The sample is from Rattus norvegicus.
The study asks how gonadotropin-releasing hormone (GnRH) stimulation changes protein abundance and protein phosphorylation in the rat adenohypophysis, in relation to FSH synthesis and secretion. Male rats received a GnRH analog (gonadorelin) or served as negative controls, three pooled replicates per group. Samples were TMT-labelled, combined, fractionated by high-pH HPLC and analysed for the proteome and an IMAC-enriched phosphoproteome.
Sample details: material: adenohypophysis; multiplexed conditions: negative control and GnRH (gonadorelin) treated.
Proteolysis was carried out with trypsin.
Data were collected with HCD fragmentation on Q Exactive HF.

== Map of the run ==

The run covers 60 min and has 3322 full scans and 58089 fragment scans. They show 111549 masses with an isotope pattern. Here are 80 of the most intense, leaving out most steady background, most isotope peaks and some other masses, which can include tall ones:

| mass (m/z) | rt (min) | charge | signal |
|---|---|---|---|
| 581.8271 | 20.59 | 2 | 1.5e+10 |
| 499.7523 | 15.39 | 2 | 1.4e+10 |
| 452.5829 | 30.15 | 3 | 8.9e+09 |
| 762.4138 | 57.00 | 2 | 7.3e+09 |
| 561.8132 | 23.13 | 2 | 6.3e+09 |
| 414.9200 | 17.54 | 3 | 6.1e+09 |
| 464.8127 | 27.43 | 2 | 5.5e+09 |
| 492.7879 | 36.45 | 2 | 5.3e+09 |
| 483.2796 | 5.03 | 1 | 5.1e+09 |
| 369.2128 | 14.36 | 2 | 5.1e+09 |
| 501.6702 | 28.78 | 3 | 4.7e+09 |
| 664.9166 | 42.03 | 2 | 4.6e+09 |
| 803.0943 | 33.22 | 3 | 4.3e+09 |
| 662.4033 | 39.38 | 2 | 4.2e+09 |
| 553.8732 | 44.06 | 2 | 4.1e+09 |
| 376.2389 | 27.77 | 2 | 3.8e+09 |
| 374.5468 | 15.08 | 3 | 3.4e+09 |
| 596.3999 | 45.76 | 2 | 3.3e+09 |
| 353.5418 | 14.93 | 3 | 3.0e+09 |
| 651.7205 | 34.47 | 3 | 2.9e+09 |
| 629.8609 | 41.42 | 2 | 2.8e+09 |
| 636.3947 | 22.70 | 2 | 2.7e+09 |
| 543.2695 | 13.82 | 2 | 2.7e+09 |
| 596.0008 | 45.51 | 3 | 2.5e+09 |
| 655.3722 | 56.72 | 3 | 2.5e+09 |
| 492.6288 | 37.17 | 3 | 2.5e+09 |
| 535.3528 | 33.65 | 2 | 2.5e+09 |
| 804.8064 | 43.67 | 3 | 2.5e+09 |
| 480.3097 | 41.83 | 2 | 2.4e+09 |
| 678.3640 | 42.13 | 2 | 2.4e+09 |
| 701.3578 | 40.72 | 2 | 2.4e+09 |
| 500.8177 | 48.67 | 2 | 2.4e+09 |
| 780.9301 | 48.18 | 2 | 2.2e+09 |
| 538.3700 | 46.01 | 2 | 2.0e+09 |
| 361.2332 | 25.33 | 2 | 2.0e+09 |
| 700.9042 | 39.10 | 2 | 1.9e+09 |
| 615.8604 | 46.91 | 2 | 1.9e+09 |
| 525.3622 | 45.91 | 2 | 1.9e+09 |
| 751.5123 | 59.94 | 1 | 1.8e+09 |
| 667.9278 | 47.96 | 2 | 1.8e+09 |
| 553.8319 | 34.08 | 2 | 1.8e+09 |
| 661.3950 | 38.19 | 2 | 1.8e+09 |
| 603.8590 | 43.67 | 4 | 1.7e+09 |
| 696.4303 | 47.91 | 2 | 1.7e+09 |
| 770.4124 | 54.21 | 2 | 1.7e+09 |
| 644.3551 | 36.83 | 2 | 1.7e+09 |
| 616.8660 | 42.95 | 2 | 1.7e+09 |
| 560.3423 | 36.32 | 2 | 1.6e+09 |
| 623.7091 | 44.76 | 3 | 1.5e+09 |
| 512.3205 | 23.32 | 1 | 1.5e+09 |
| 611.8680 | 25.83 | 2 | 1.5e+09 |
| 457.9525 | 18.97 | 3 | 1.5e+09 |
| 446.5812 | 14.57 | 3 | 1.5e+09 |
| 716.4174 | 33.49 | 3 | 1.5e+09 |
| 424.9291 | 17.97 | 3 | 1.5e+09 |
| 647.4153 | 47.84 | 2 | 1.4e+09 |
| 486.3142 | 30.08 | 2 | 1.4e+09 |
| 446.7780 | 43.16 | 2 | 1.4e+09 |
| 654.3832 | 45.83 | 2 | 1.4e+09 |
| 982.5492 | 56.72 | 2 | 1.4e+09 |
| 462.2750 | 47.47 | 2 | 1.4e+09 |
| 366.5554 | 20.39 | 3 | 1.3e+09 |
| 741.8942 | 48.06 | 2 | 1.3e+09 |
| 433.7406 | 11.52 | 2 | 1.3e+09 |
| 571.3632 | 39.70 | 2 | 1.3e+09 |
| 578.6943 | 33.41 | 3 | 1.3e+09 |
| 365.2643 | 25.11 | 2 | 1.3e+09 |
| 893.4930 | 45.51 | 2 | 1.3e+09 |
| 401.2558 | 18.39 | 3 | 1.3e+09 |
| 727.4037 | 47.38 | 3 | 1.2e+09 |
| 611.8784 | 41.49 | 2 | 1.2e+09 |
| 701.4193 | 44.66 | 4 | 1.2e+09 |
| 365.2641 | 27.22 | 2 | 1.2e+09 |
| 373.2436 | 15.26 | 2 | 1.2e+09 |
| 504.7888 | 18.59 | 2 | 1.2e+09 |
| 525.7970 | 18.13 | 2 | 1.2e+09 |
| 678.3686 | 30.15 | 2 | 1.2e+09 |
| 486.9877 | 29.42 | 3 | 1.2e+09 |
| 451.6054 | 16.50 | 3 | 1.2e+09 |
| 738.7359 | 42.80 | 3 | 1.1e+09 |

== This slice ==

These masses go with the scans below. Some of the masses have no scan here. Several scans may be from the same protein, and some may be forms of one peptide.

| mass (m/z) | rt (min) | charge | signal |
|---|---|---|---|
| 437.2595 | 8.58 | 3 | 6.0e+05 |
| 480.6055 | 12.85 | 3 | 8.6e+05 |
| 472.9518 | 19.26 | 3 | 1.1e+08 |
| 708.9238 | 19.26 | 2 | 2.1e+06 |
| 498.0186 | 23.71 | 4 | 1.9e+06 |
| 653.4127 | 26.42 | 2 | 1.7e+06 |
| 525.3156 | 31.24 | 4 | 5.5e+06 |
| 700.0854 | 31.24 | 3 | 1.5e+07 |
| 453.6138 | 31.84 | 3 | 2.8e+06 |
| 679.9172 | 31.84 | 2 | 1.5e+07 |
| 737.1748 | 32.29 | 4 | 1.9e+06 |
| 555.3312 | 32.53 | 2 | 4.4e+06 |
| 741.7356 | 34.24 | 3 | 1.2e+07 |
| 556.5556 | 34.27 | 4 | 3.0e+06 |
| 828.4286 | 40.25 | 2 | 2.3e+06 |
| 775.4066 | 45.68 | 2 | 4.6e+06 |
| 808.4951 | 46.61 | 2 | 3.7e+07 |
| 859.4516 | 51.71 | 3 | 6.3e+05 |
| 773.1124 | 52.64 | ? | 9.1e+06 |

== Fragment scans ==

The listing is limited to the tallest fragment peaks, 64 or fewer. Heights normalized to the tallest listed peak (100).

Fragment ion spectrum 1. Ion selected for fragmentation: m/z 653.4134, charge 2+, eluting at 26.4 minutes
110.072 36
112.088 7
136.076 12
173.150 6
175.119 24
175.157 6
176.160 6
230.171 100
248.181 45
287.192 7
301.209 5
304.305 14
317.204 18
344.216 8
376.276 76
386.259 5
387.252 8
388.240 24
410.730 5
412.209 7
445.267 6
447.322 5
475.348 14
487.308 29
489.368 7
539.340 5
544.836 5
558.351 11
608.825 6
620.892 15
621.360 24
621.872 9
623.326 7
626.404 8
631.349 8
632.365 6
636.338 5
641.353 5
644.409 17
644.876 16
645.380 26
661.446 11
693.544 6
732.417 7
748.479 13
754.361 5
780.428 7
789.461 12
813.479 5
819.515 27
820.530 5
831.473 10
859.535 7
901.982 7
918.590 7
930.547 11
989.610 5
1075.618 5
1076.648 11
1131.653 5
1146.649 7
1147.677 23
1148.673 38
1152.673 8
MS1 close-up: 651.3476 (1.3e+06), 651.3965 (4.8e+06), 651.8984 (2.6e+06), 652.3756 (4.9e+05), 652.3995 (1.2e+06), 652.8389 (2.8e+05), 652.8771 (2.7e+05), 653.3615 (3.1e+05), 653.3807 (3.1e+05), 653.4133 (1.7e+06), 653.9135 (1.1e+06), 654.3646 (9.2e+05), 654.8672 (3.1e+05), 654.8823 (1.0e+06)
Ion assignments: 376.276: y1 +K[TMT6plex] | 475.348: y2 +V | 661.446: y4 +SV | 748.479: y5 +S | 819.515: y6 +A | 918.590: y7 +V | 989.610: y8 +A | 317.204: b1 +[TMT6plex]-S | 388.240: b2 +A | 487.308: b3 +V | 558.351: b4 +A | 645.380: b5 +S | 732.417: b6 +S | 831.473: b7 +V | 930.547: b8 +V | 813.479: b7-18 | 644.409: p-18(2+) | 230.171: tag ion
First choice: [TMT6plex]-SAVASSVVK[TMT6plex]
Confidence: confident, 99%
Lower-ranked matches: none close

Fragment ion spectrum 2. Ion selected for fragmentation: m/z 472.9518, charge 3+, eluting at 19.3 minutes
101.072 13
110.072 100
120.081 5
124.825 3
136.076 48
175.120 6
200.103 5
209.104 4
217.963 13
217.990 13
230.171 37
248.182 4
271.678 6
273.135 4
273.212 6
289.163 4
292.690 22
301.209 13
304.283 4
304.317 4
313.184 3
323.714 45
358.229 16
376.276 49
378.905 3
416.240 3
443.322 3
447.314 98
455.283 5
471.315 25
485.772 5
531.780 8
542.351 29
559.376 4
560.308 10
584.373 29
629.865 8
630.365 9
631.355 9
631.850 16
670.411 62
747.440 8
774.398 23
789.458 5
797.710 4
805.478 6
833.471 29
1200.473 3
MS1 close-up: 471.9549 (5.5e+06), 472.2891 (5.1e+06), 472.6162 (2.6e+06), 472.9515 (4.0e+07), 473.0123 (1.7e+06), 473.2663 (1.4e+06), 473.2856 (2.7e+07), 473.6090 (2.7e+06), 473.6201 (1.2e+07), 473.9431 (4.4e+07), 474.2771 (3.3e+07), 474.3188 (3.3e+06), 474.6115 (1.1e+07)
Ion assignments: 376.276: y1 +K[TMT6plex] | 447.314: y2 +A | 584.373: y3 +H | 292.690: y3(2+) | 747.440: y4 +Y | 358.229: b1 +[TMT6plex]-Q | 471.315: b2 +L | 542.351: b3 +A | 670.411: b4 +Q | 833.471: b5 +Y | 485.772: b6(2+) +H | 443.322: a2 | 805.478: a5 | 200.103: internal AQ | 209.104: internal HA | 101.072: Q immonium | 110.072: H immonium | 136.076: Y immonium | 230.171: tag ion
First choice: [TMT6plex]-QLAQYHAK[TMT6plex]
Confidence: confident, 99%
Lower-ranked matches: none close

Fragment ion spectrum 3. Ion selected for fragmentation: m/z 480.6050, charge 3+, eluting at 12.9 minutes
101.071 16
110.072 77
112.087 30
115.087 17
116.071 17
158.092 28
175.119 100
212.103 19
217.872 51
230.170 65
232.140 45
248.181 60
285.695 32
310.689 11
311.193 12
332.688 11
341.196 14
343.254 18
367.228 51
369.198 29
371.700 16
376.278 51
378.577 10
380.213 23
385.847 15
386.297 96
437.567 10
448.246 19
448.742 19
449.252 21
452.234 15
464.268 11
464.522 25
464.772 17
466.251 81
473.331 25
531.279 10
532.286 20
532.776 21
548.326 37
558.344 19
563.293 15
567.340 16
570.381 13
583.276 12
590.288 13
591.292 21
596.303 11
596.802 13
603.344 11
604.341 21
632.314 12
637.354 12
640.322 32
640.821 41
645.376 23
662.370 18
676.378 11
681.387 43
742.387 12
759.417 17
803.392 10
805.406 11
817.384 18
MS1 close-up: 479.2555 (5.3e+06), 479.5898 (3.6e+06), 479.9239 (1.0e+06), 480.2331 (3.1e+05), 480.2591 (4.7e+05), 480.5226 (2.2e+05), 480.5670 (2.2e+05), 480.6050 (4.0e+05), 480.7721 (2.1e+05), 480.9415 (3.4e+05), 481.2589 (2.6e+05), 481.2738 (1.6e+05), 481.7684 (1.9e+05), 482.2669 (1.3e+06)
Ion assignments: 376.278: y1 +K[TMT6plex] | 548.326: y3 +GD | 662.370: y4 +N | 759.417: y5 +P | 380.213: y5(2+) | 367.228: b1 +[TMT6plex]-H | 567.340: b3 +IS | 681.387: b4 +N | 341.196: b4(2+) | 532.776: b8(2+) | 742.387: y5-17 | 371.700: y5-17(2+) | 332.688: b4-17(2+) | 466.251: b7-18(2+) | 110.072: H immonium | 230.170: tag ion
First choice: [TMT6plex]-HISNPNGDK[TMT6plex]
Confidence: confident, 98%
Lower-ranked matches: none close

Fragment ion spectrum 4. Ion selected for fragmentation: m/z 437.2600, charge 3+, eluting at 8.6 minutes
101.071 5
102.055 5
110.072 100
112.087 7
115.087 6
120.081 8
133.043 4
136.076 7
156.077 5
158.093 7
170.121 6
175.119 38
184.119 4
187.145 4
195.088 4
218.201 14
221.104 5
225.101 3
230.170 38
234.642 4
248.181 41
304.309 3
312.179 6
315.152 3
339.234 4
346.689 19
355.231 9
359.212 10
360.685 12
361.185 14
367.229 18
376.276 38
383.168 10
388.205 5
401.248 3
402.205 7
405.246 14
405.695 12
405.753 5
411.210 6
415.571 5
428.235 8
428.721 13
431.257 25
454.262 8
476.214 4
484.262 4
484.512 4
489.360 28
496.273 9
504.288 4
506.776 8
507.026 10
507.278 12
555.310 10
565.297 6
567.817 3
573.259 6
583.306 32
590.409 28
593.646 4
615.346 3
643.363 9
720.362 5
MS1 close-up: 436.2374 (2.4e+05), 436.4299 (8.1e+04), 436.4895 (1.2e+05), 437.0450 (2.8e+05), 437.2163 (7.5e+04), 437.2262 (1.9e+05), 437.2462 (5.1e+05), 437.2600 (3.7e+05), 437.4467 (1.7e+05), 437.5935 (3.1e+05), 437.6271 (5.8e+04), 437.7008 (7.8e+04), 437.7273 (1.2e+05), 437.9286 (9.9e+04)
Ion assignments: 376.276: y1 +K[TMT6plex] | 489.360: y2 +L | 590.409: y3 +T | 367.229: b1 +[TMT6plex]-H | 184.119: b1(2+) | 454.262: b2 +S | 583.306: b3 +E | 720.362: b4 +H | 360.685: b4(2+) | 411.210: b5(2+) +T | 355.231: y4-18(2+) | 565.297: b3-18 | 402.205: b5-18(2+) | 339.234: a1 | 555.310: a3 | 431.257: p-18(3+) | 102.055: E immonium | 110.072: H immonium | 230.170: tag ion
First choice: [TMT6plex]-HSEHTLK[TMT6plex]
Confidence: confident, 99%
Lower-ranked matches: none close

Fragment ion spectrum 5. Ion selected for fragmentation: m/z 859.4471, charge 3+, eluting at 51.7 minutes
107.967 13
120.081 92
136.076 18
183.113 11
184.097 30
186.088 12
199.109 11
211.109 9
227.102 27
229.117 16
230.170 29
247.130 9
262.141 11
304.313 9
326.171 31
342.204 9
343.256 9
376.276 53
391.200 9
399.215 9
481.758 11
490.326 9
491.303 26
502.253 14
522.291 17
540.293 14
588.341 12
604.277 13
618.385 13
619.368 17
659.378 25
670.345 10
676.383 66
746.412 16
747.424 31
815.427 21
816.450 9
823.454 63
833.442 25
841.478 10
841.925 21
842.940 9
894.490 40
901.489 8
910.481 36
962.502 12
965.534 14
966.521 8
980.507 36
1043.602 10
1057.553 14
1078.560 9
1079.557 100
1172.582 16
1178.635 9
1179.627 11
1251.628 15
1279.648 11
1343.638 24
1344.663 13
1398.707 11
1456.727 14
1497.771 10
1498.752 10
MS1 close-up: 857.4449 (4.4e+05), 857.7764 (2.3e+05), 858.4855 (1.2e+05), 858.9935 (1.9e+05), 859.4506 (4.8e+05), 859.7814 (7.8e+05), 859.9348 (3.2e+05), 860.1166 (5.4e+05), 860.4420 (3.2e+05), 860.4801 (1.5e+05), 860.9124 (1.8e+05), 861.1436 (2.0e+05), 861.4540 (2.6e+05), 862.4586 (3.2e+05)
Ion assignments: 376.276: y1 +K[TMT6plex] | 491.303: y2 +D | 619.368: y3 +Q | 676.383: y4 +G | 823.454: y5 +F | 894.490: y6 +A | 965.534: y7 +A | 540.293: y8(2+) +N | 1178.635: y9 +V | 588.341: b3 +[TMT6plex]-MNL | 659.378: b4 +A | 746.412: b5 +S | 833.442: b6 +S | 980.507: b7 +F | 1079.557: b8 +V | 1251.628: b10 +N[Deamidated]G | 1398.707: b11 +F | 1497.771: b12 +V | 815.427: b6-18 | 962.502: b7-18 | 186.088: internal NA | 120.081: F immonium | 230.170: tag ion
First choice: [TMT6plex]-MNLASSFVN[Deamidated]GFVNAAFGQDK[TMT6plex]
Confidence: probable, 95%
Lower-ranked matches: none close

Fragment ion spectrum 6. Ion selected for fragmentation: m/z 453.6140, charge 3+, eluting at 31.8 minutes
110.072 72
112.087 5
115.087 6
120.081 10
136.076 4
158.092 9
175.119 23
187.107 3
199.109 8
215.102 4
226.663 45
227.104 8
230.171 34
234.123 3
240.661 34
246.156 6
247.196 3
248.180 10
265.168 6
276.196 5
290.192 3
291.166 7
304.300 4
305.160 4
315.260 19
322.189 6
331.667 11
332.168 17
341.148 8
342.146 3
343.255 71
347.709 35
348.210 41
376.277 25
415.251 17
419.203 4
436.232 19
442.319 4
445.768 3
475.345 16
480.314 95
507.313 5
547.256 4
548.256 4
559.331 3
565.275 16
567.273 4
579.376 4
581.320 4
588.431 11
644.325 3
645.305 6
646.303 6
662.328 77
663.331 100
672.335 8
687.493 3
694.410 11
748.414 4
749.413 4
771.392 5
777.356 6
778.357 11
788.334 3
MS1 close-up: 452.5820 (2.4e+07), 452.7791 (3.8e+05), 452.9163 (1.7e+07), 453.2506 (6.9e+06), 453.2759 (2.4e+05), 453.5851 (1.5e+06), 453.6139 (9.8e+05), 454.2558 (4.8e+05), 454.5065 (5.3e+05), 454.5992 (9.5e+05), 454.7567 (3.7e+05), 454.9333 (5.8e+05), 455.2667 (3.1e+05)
Ion assignments: 376.277: y1 +K[TMT6plex] | 475.345: y2 +V | 588.431: y3 +L | 687.493: y4 +V | 415.251: b2 +[TMT6plex]-GQ | 672.335: b4 +PC[Carbamidomethyl] | 230.171: tag ion
First choice: [TMT6plex]-GQPC[Carbamidomethyl]VLVK[TMT6plex]
Confidence: probable, 90%
Lower-ranked matches: none close
Apparently also in the isolation window: [TMT6plex]-LHVDPENFR (3+), giving 175.119: y1 | 322.189: y2 | 436.232: y3 | 480.314: b2 | 565.275: y4 | 662.328: y5 | 694.410: b4 | 777.356: y6

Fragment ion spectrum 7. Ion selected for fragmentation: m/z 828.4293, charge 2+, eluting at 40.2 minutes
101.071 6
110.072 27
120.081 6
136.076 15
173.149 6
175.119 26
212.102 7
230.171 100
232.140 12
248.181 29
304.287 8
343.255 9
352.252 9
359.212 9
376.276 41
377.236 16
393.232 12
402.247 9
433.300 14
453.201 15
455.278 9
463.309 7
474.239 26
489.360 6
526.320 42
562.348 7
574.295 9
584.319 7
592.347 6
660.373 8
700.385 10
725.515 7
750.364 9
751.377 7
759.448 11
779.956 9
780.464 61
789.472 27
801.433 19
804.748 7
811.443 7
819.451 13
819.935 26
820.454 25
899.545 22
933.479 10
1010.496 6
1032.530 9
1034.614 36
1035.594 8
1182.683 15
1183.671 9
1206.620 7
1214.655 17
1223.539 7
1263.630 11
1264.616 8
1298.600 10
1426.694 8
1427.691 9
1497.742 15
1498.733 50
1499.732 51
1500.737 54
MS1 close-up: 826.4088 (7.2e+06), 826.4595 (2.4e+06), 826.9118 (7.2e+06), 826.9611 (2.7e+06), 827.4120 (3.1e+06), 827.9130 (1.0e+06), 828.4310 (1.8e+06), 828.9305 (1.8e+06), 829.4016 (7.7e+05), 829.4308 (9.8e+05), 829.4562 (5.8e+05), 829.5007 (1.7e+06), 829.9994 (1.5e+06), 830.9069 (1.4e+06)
Ion assignments: 376.276: y1 +K[TMT6plex] | 433.300: y2 +G | 562.348: y3 +E | 1263.630: y8 | 393.232: b1 +[TMT6plex]-Y | 1223.539: b7 | 101.071: Q immonium | 120.081: F immonium | 136.076: Y immonium | 230.171: tag ion
First choice: [TMT6plex]-YFQFQEEGK[TMT6plex] with a sodium ion in place of a proton (+21.982 Da) (unlocalised)
Confidence: unlikely, 30%
Lower-ranked matches: none close

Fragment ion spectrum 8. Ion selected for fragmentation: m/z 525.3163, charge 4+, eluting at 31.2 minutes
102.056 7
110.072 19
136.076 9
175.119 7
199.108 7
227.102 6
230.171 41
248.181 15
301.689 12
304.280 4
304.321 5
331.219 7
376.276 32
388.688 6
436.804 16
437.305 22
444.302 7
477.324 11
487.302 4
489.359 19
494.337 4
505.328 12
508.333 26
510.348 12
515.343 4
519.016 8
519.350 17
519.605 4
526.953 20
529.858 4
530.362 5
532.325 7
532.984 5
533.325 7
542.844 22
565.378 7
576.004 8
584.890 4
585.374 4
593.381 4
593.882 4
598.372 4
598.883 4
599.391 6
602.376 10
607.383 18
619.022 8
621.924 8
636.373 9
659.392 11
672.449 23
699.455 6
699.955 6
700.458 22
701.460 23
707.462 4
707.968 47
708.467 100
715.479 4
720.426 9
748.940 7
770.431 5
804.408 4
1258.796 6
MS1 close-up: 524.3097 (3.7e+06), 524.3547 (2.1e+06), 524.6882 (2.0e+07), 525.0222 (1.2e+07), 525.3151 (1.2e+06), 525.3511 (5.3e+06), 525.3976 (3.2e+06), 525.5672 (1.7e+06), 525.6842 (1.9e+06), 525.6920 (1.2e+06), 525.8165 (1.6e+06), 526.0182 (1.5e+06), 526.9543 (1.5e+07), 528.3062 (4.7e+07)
Ion assignments: 376.276: y1 +K[TMT6plex] | 602.376: y3 +PE | 301.689: y3(2+) | 659.392: y4 +G | 508.333: b5(2+) | 607.383: b7(2+) +PT | 720.426: b9(2+) +PE | 748.940: b10(2+) +G | 770.431: y5-18 | 598.372: b7-18(2+) | 102.056: E immonium | 230.171: tag ion
First choice: [TMT6plex]-VLSEK[TMT6plex]PTPEGPEK[TMT6plex]
Confidence: confident, 99%
Lower-ranked matches: none close

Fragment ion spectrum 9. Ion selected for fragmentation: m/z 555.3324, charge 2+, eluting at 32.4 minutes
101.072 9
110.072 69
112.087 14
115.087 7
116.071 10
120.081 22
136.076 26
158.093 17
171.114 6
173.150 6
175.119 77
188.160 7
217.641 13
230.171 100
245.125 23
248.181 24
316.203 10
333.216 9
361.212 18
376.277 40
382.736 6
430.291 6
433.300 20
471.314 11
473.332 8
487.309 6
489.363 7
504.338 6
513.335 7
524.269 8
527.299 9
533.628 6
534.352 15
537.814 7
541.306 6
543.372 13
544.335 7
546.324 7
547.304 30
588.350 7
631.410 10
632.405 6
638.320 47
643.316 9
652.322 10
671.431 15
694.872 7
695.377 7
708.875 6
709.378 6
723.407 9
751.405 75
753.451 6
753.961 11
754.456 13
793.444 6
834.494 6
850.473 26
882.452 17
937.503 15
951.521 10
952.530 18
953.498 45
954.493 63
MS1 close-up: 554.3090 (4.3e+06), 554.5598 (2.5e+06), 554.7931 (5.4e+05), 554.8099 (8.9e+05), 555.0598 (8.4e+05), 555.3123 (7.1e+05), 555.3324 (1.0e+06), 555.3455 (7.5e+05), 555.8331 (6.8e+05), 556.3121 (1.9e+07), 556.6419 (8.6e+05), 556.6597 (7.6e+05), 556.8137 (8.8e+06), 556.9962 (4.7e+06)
Ion assignments: 175.119: y1 +R | 430.291: b2 +[TMT6plex]-SL | 543.372: b3 +L | 671.431: b4 +Q | 834.494: b5 +Y | 158.093: y1-17 | 546.324: p-18(2+) | 101.072: Q immonium | 112.087: R-17 immonium | 136.076: Y immonium | 230.171: tag ion
First choice: [TMT6plex]-SLLQYTR
Confidence: confident, 99%
Lower-ranked matches: none close

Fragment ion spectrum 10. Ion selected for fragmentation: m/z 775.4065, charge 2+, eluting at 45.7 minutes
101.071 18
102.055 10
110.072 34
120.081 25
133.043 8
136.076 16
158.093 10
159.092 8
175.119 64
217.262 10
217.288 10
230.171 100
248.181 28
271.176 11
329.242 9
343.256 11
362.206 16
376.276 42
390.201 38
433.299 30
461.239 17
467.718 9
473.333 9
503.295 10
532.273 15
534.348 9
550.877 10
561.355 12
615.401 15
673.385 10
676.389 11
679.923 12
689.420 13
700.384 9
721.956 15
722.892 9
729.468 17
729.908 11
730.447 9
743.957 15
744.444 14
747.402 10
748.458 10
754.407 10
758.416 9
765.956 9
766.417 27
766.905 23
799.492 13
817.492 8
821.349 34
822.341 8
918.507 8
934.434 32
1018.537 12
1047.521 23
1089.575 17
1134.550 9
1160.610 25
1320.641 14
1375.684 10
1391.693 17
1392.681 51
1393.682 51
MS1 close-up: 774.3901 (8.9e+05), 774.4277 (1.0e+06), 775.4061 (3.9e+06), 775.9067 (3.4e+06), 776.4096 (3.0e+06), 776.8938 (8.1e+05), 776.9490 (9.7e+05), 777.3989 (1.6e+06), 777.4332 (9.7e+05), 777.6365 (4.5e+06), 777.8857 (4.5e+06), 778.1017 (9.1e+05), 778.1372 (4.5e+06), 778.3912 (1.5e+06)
Ion assignments: 175.119: y1 +R | 503.295: y4 +SQL | 729.468: y6 +LL | 1018.537: y8 +C[Carbamidomethyl]E | 1089.575: y9 +A | 1160.610: y10 +A | 390.201: b1 +[TMT6plex]-C[Carbamidomethyl] | 461.239: b2 +A | 532.273: b3 +A | 821.349: b5 +C[Carbamidomethyl]E | 934.434: b6 +L | 1047.521: b7 +L | 1134.550: b8 +S | 1375.684: b10 +QL | 158.093: y1-17 | 271.176: y2-17 | 362.206: a1 | 101.071: Q immonium | 102.055: E immonium | 133.043: C(cam) immonium | 230.171: tag ion
First choice: [TMT6plex]-C[Carbamidomethyl]AAC[Carbamidomethyl]ELLSQLR
Confidence: confident, 99%
Lower-ranked matches: none close

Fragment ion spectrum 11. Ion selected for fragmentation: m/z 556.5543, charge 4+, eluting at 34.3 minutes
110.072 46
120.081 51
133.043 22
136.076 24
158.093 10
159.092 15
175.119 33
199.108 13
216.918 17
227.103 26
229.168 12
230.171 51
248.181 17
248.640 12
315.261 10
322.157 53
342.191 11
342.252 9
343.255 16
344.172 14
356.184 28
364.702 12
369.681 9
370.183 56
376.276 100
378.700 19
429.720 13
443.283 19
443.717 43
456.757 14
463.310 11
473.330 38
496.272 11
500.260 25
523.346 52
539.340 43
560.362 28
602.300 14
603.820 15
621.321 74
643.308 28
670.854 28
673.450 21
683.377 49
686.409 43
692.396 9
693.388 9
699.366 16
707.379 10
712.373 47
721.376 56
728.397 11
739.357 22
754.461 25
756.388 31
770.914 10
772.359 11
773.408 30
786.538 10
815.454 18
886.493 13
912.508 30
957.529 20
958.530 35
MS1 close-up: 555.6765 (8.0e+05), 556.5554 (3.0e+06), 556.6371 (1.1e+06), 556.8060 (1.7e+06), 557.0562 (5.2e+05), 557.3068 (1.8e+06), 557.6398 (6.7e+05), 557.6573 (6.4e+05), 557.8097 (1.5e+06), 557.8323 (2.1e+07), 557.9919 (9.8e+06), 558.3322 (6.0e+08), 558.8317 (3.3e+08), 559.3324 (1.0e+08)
Ion assignments: 376.276: y1 +K[TMT6plex] | 523.346: y2 +F | 683.377: y3 +C[Carbamidomethyl] | 342.191: y3(2+) | 621.321: b9(2+) | 670.854: b10(2+) +V | 721.376: b11(2+) +T | 770.914: b12(2+) +V | 712.373: b11-18(2+) | 120.081: F immonium | 133.043: C(cam) immonium | 230.171: tag ion
First choice: [TMT6plex]-VTPQREEGDVTVC[Carbamidomethyl]FK[TMT6plex]
Confidence: probable, 90%
Lower-ranked matches: none close
Apparently also in the isolation window: [TMT6plex]-HEM[Oxidation]LPEFYK[TMT6plex] (3+), giving 496.272: b2 | 539.340: y2 | 643.308: b3 | 686.409: y3 | 756.388: b4 | 815.454: y4 | 912.508: y5

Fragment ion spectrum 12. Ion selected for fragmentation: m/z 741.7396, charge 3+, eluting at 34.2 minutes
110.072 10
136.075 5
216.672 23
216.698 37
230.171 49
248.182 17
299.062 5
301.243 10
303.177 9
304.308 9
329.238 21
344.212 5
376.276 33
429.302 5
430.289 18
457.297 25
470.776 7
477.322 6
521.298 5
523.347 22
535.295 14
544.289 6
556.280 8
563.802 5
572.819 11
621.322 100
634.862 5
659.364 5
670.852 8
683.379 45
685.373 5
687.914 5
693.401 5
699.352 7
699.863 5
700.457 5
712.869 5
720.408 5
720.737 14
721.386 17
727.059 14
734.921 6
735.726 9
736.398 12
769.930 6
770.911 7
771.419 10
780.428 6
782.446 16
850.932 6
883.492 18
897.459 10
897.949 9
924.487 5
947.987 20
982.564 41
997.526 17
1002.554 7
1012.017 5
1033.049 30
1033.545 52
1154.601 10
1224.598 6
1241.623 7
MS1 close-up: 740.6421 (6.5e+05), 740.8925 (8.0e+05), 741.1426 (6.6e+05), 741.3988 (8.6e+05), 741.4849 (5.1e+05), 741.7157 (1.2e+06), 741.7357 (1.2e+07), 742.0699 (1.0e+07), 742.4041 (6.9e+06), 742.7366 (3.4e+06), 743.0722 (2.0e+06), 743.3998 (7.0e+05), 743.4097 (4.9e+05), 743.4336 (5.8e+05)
Same neutral mass as scan 11, in a different charge state and at about the same time. The peaks in common include that scan's b9(2+), b10(2+), b11(2+), b12(2+), y1, y2 and y3.
Ion assignments: 376.276: y1 +K[TMT6plex] | 523.347: y2 +F | 683.379: y3 +C[Carbamidomethyl] | 782.446: y4 +V | 883.492: y5 +T | 982.564: y6 +V | 1154.601: y8 +GD | 897.459: y13(2+) | 947.987: y14(2+) +T | 329.238: b1 +[TMT6plex]-V | 430.289: b2 +T | 470.776: b6(2+) | 535.295: b7(2+) +E | 563.802: b8(2+) +G | 1241.623: b9 +D | 621.322: b9(2+) | 670.852: b10(2+) +V | 721.386: b11(2+) +T | 770.911: b12(2+) +V | 850.932: b13(2+) +C[Carbamidomethyl] | 1224.598: b9-17 | 712.869: b11-17(2+) | 301.243: a1 | 735.726: p-18(3+) | 230.171: tag ion | 771.419: b12(2+) 13C
First choice: [TMT6plex]-VTPQREEGDVTVC[Carbamidomethyl]FK[TMT6plex]
Confidence: probable, 90%
Lower-ranked matches: none close

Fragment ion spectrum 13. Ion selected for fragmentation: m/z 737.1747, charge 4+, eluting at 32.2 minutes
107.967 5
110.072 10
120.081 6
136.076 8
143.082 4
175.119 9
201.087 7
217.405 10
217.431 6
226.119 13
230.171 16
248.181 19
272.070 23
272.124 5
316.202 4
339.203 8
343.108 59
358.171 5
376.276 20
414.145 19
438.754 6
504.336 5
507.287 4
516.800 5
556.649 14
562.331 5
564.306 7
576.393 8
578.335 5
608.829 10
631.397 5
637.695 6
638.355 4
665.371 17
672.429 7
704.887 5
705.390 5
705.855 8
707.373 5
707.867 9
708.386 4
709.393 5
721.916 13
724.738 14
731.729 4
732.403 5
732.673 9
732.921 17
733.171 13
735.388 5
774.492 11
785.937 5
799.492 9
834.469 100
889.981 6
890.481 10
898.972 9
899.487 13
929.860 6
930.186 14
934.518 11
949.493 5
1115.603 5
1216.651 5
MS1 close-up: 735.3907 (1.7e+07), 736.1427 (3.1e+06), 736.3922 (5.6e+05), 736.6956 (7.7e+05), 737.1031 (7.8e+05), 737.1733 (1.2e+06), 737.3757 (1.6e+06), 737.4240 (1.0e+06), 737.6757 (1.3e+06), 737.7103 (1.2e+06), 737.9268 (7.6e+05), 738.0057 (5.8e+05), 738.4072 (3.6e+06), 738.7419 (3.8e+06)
Ion assignments: 376.276: y1 +K[TMT6plex] | 576.393: y3 +SI | 774.492: y5 +PT | 438.754: b3(2+) +[TMT6plex]-K[TMT6plex]C[Carbamidomethyl]E | 507.287: b4(2+) +H | 564.306: b5(2+) +N | 562.331: b8(3+) +LSK[TMT6plex] | 637.695: b10(3+) +PE | 724.738: b12(3+) +FN | 732.673: p-18(4+) | 732.921: p-17(4+) | 672.429: internal NLSK[TMT6plex] | 110.072: H immonium | 120.081: F immonium | 230.171: tag ion | 733.171: p-17(4+) 13C
First choice: [TMT6plex]-K[TMT6plex]C[Carbamidomethyl]EHNLSK[TMT6plex]PEFNPTSIK[TMT6plex]
Confidence: confident, 99%
Lower-ranked matches: none close

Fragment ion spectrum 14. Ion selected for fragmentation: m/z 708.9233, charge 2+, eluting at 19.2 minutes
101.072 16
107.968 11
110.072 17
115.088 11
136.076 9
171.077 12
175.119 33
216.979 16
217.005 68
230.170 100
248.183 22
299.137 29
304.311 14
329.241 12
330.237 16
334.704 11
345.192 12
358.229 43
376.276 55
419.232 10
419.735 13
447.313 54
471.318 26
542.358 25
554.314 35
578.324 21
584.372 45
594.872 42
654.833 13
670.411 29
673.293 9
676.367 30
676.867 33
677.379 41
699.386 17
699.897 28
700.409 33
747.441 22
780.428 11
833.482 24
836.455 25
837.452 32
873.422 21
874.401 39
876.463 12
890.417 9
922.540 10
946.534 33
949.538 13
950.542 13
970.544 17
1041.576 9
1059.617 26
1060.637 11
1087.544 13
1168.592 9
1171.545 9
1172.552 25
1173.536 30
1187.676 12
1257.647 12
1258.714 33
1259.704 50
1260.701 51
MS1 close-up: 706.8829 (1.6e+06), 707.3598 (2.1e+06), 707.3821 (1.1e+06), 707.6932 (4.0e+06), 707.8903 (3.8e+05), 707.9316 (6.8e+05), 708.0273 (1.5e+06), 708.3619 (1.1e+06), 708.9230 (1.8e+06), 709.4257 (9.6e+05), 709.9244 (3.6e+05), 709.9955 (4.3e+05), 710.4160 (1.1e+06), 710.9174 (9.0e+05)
The same neutral mass as scan 2, in a different charge state and at about the same time. The peaks in common include scan 2's b2, b3, b4, b5, y1, y2, y3 and y4.
Ion assignments: 376.276: y1 +K[TMT6plex] | 447.313: y2 +A | 584.372: y3 +H | 747.441: y4 +Y | 946.534: y6 +AQ | 1059.617: y7 +L | 358.229: b1 +[TMT6plex]-Q | 471.318: b2 +L | 542.358: b3 +A | 670.411: b4 +Q | 833.482: b5 +Y | 970.544: b6 +H | 1041.576: b7 +A | 330.237: a1 | 700.409: p-17(2+) | 101.072: Q immonium | 110.072: H immonium | 136.076: Y immonium | 230.170: tag ion
First choice: [TMT6plex]-QLAQYHAK[TMT6plex]
Confidence: confident, 99%
Lower-ranked matches: none close

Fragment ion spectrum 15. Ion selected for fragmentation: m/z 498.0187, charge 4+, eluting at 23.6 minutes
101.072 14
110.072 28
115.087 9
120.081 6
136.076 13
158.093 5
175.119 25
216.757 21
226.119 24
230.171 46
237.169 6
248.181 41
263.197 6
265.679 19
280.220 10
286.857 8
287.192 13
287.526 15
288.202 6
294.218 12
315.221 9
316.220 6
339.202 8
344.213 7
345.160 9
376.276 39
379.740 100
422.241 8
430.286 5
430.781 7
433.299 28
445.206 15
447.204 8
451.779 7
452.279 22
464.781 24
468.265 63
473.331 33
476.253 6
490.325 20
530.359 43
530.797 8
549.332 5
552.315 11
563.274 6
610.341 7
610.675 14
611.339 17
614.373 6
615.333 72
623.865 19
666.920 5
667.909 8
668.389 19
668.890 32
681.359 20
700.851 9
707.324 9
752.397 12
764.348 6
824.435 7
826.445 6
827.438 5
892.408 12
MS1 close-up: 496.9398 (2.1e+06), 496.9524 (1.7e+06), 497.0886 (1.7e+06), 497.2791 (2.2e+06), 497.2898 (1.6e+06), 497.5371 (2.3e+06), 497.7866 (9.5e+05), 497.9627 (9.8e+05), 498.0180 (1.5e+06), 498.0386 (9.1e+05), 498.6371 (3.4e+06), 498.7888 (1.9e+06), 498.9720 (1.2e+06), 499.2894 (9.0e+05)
Ion assignments: 376.276: y1 +K[TMT6plex] | 433.299: y2 +G | 530.359: y3 +P | 265.679: y3(2+) | 549.332: y8(2+) | 563.274: b3 +[TMT6plex]-M[Oxidation]AD | 707.324: b5 +SG | 764.348: b6 +G | 892.408: b7 +Q | 101.072: Q immonium | 230.171: tag ion
First choice: [TMT6plex]-M[Oxidation]ADSGGQPQLTQPGK[TMT6plex]
Confidence: confident, 99%
Lower-ranked matches: none close

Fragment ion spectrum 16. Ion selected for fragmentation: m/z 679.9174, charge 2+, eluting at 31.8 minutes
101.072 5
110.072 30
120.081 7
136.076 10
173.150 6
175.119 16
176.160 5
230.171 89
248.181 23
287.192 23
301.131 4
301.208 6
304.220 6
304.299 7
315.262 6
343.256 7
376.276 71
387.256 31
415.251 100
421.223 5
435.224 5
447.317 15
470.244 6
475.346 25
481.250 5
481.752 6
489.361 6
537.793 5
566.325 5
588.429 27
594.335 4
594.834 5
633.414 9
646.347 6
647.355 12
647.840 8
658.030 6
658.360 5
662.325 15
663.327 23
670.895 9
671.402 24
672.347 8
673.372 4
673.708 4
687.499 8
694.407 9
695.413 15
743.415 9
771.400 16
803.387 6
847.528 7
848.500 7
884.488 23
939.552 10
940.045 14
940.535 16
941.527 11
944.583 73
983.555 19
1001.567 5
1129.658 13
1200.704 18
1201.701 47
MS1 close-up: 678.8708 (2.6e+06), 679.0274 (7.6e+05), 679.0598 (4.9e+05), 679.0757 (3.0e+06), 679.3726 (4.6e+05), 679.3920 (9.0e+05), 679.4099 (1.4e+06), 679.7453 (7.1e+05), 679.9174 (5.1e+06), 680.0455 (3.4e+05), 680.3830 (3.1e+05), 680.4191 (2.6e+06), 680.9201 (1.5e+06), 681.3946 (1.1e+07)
Same neutral mass as scan 6, at another charge and at about the same time. The peaks in common include that scan's b2, y1, y2, y3 and y4.
Ion assignments: 376.276: y1 +K[TMT6plex] | 475.346: y2 +V | 588.429: y3 +L | 687.499: y4 +V | 847.528: y5 +C[Carbamidomethyl] | 944.583: y6 +P | 287.192: b1 +[TMT6plex]-G | 415.251: b2 +Q | 771.400: b5 +PC[Carbamidomethyl]V | 884.488: b6 +L | 983.555: b7 +V | 387.256: a2 | 671.402: p-17(2+) | 470.244: internal PC[Carbamidomethyl]VL | 101.072: Q immonium | 230.171: tag ion
First choice: [TMT6plex]-GQPC[Carbamidomethyl]VLVK[TMT6plex]
Confidence: confident, 99%
Lower-ranked matches: none close

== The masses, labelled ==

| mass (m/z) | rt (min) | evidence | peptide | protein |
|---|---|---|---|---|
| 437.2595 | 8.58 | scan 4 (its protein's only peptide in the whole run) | [TMT6plex]-HSEHTLK[TMT6plex] | Amz2 (rests on one peptide) |
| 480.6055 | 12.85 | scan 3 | [TMT6plex]-HISNPNGDK[TMT6plex] | Arpc2 |
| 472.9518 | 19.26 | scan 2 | [TMT6plex]-QLAQYHAK[TMT6plex] | Psmd2 |
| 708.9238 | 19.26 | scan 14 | [TMT6plex]-QLAQYHAK[TMT6plex] | Psmd2 |
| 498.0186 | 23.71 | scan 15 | [TMT6plex]-M[Oxidation]ADSGGQPQLTQPGK[TMT6plex] | Ndrg2 |
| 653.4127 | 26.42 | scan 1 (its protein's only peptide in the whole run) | [TMT6plex]-SAVASSVVK[TMT6plex] | Hdac7 (rests on one peptide) |
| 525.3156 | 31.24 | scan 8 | [TMT6plex]-VLSEK[TMT6plex]PTPEGPEK[TMT6plex] | Slk |
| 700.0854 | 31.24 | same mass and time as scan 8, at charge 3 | [TMT6plex]-VLSEK[TMT6plex]PTPEGPEK[TMT6plex] | Slk |
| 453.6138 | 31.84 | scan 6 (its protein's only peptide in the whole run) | [TMT6plex]-GQPC[Carbamidomethyl]VLVK[TMT6plex] | Atp1b3 (rests on one peptide) |
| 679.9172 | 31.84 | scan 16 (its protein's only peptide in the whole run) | [TMT6plex]-GQPC[Carbamidomethyl]VLVK[TMT6plex] | Atp1b3 (rests on one peptide) |
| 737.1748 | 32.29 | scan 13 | [TMT6plex]-K[TMT6plex]C[Carbamidomethyl]EHNLSK[TMT6plex]PEFNPTSIK[TMT6plex] | Dctn4 |
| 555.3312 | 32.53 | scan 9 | [TMT6plex]-SLLQYTR | Chka |
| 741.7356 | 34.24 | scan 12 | [TMT6plex]-VTPQREEGDVTVC[Carbamidomethyl]FK[TMT6plex] | Dctn4 |
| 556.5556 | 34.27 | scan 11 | [TMT6plex]-VTPQREEGDVTVC[Carbamidomethyl]FK[TMT6plex] | Dctn4 |
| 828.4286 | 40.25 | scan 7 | [TMT6plex]-YFQFQEEGK[TMT6plex] + a sodium ion in place of a proton (+21.982 Da) (site open) (only a guess) | Arpc2, if the peptide is right |
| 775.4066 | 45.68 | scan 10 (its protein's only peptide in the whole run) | [TMT6plex]-C[Carbamidomethyl]AAC[Carbamidomethyl]ELLSQLR | Aprt (rests on one peptide) |
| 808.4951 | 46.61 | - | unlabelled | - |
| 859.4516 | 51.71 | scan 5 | [TMT6plex]-MNLASSFVN[Deamidated]GFVNAAFGQDK[TMT6plex] | Psmd2 |
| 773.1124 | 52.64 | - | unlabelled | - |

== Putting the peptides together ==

- Scans 2, 5 and 14: 2 peptides of 26S proteasome non-ATPase regulatory subunit 2 (Psmd2, Q4FZT9). These scans cover residues 370-389 and 747-754 of its 908 residues.
- Scans 11, 12 and 13: 2 peptides of Dynactin subunit 4 (Dctn4, Q9QUR2). These scans cover residues 286-302 and 413-427 of its 467 residues.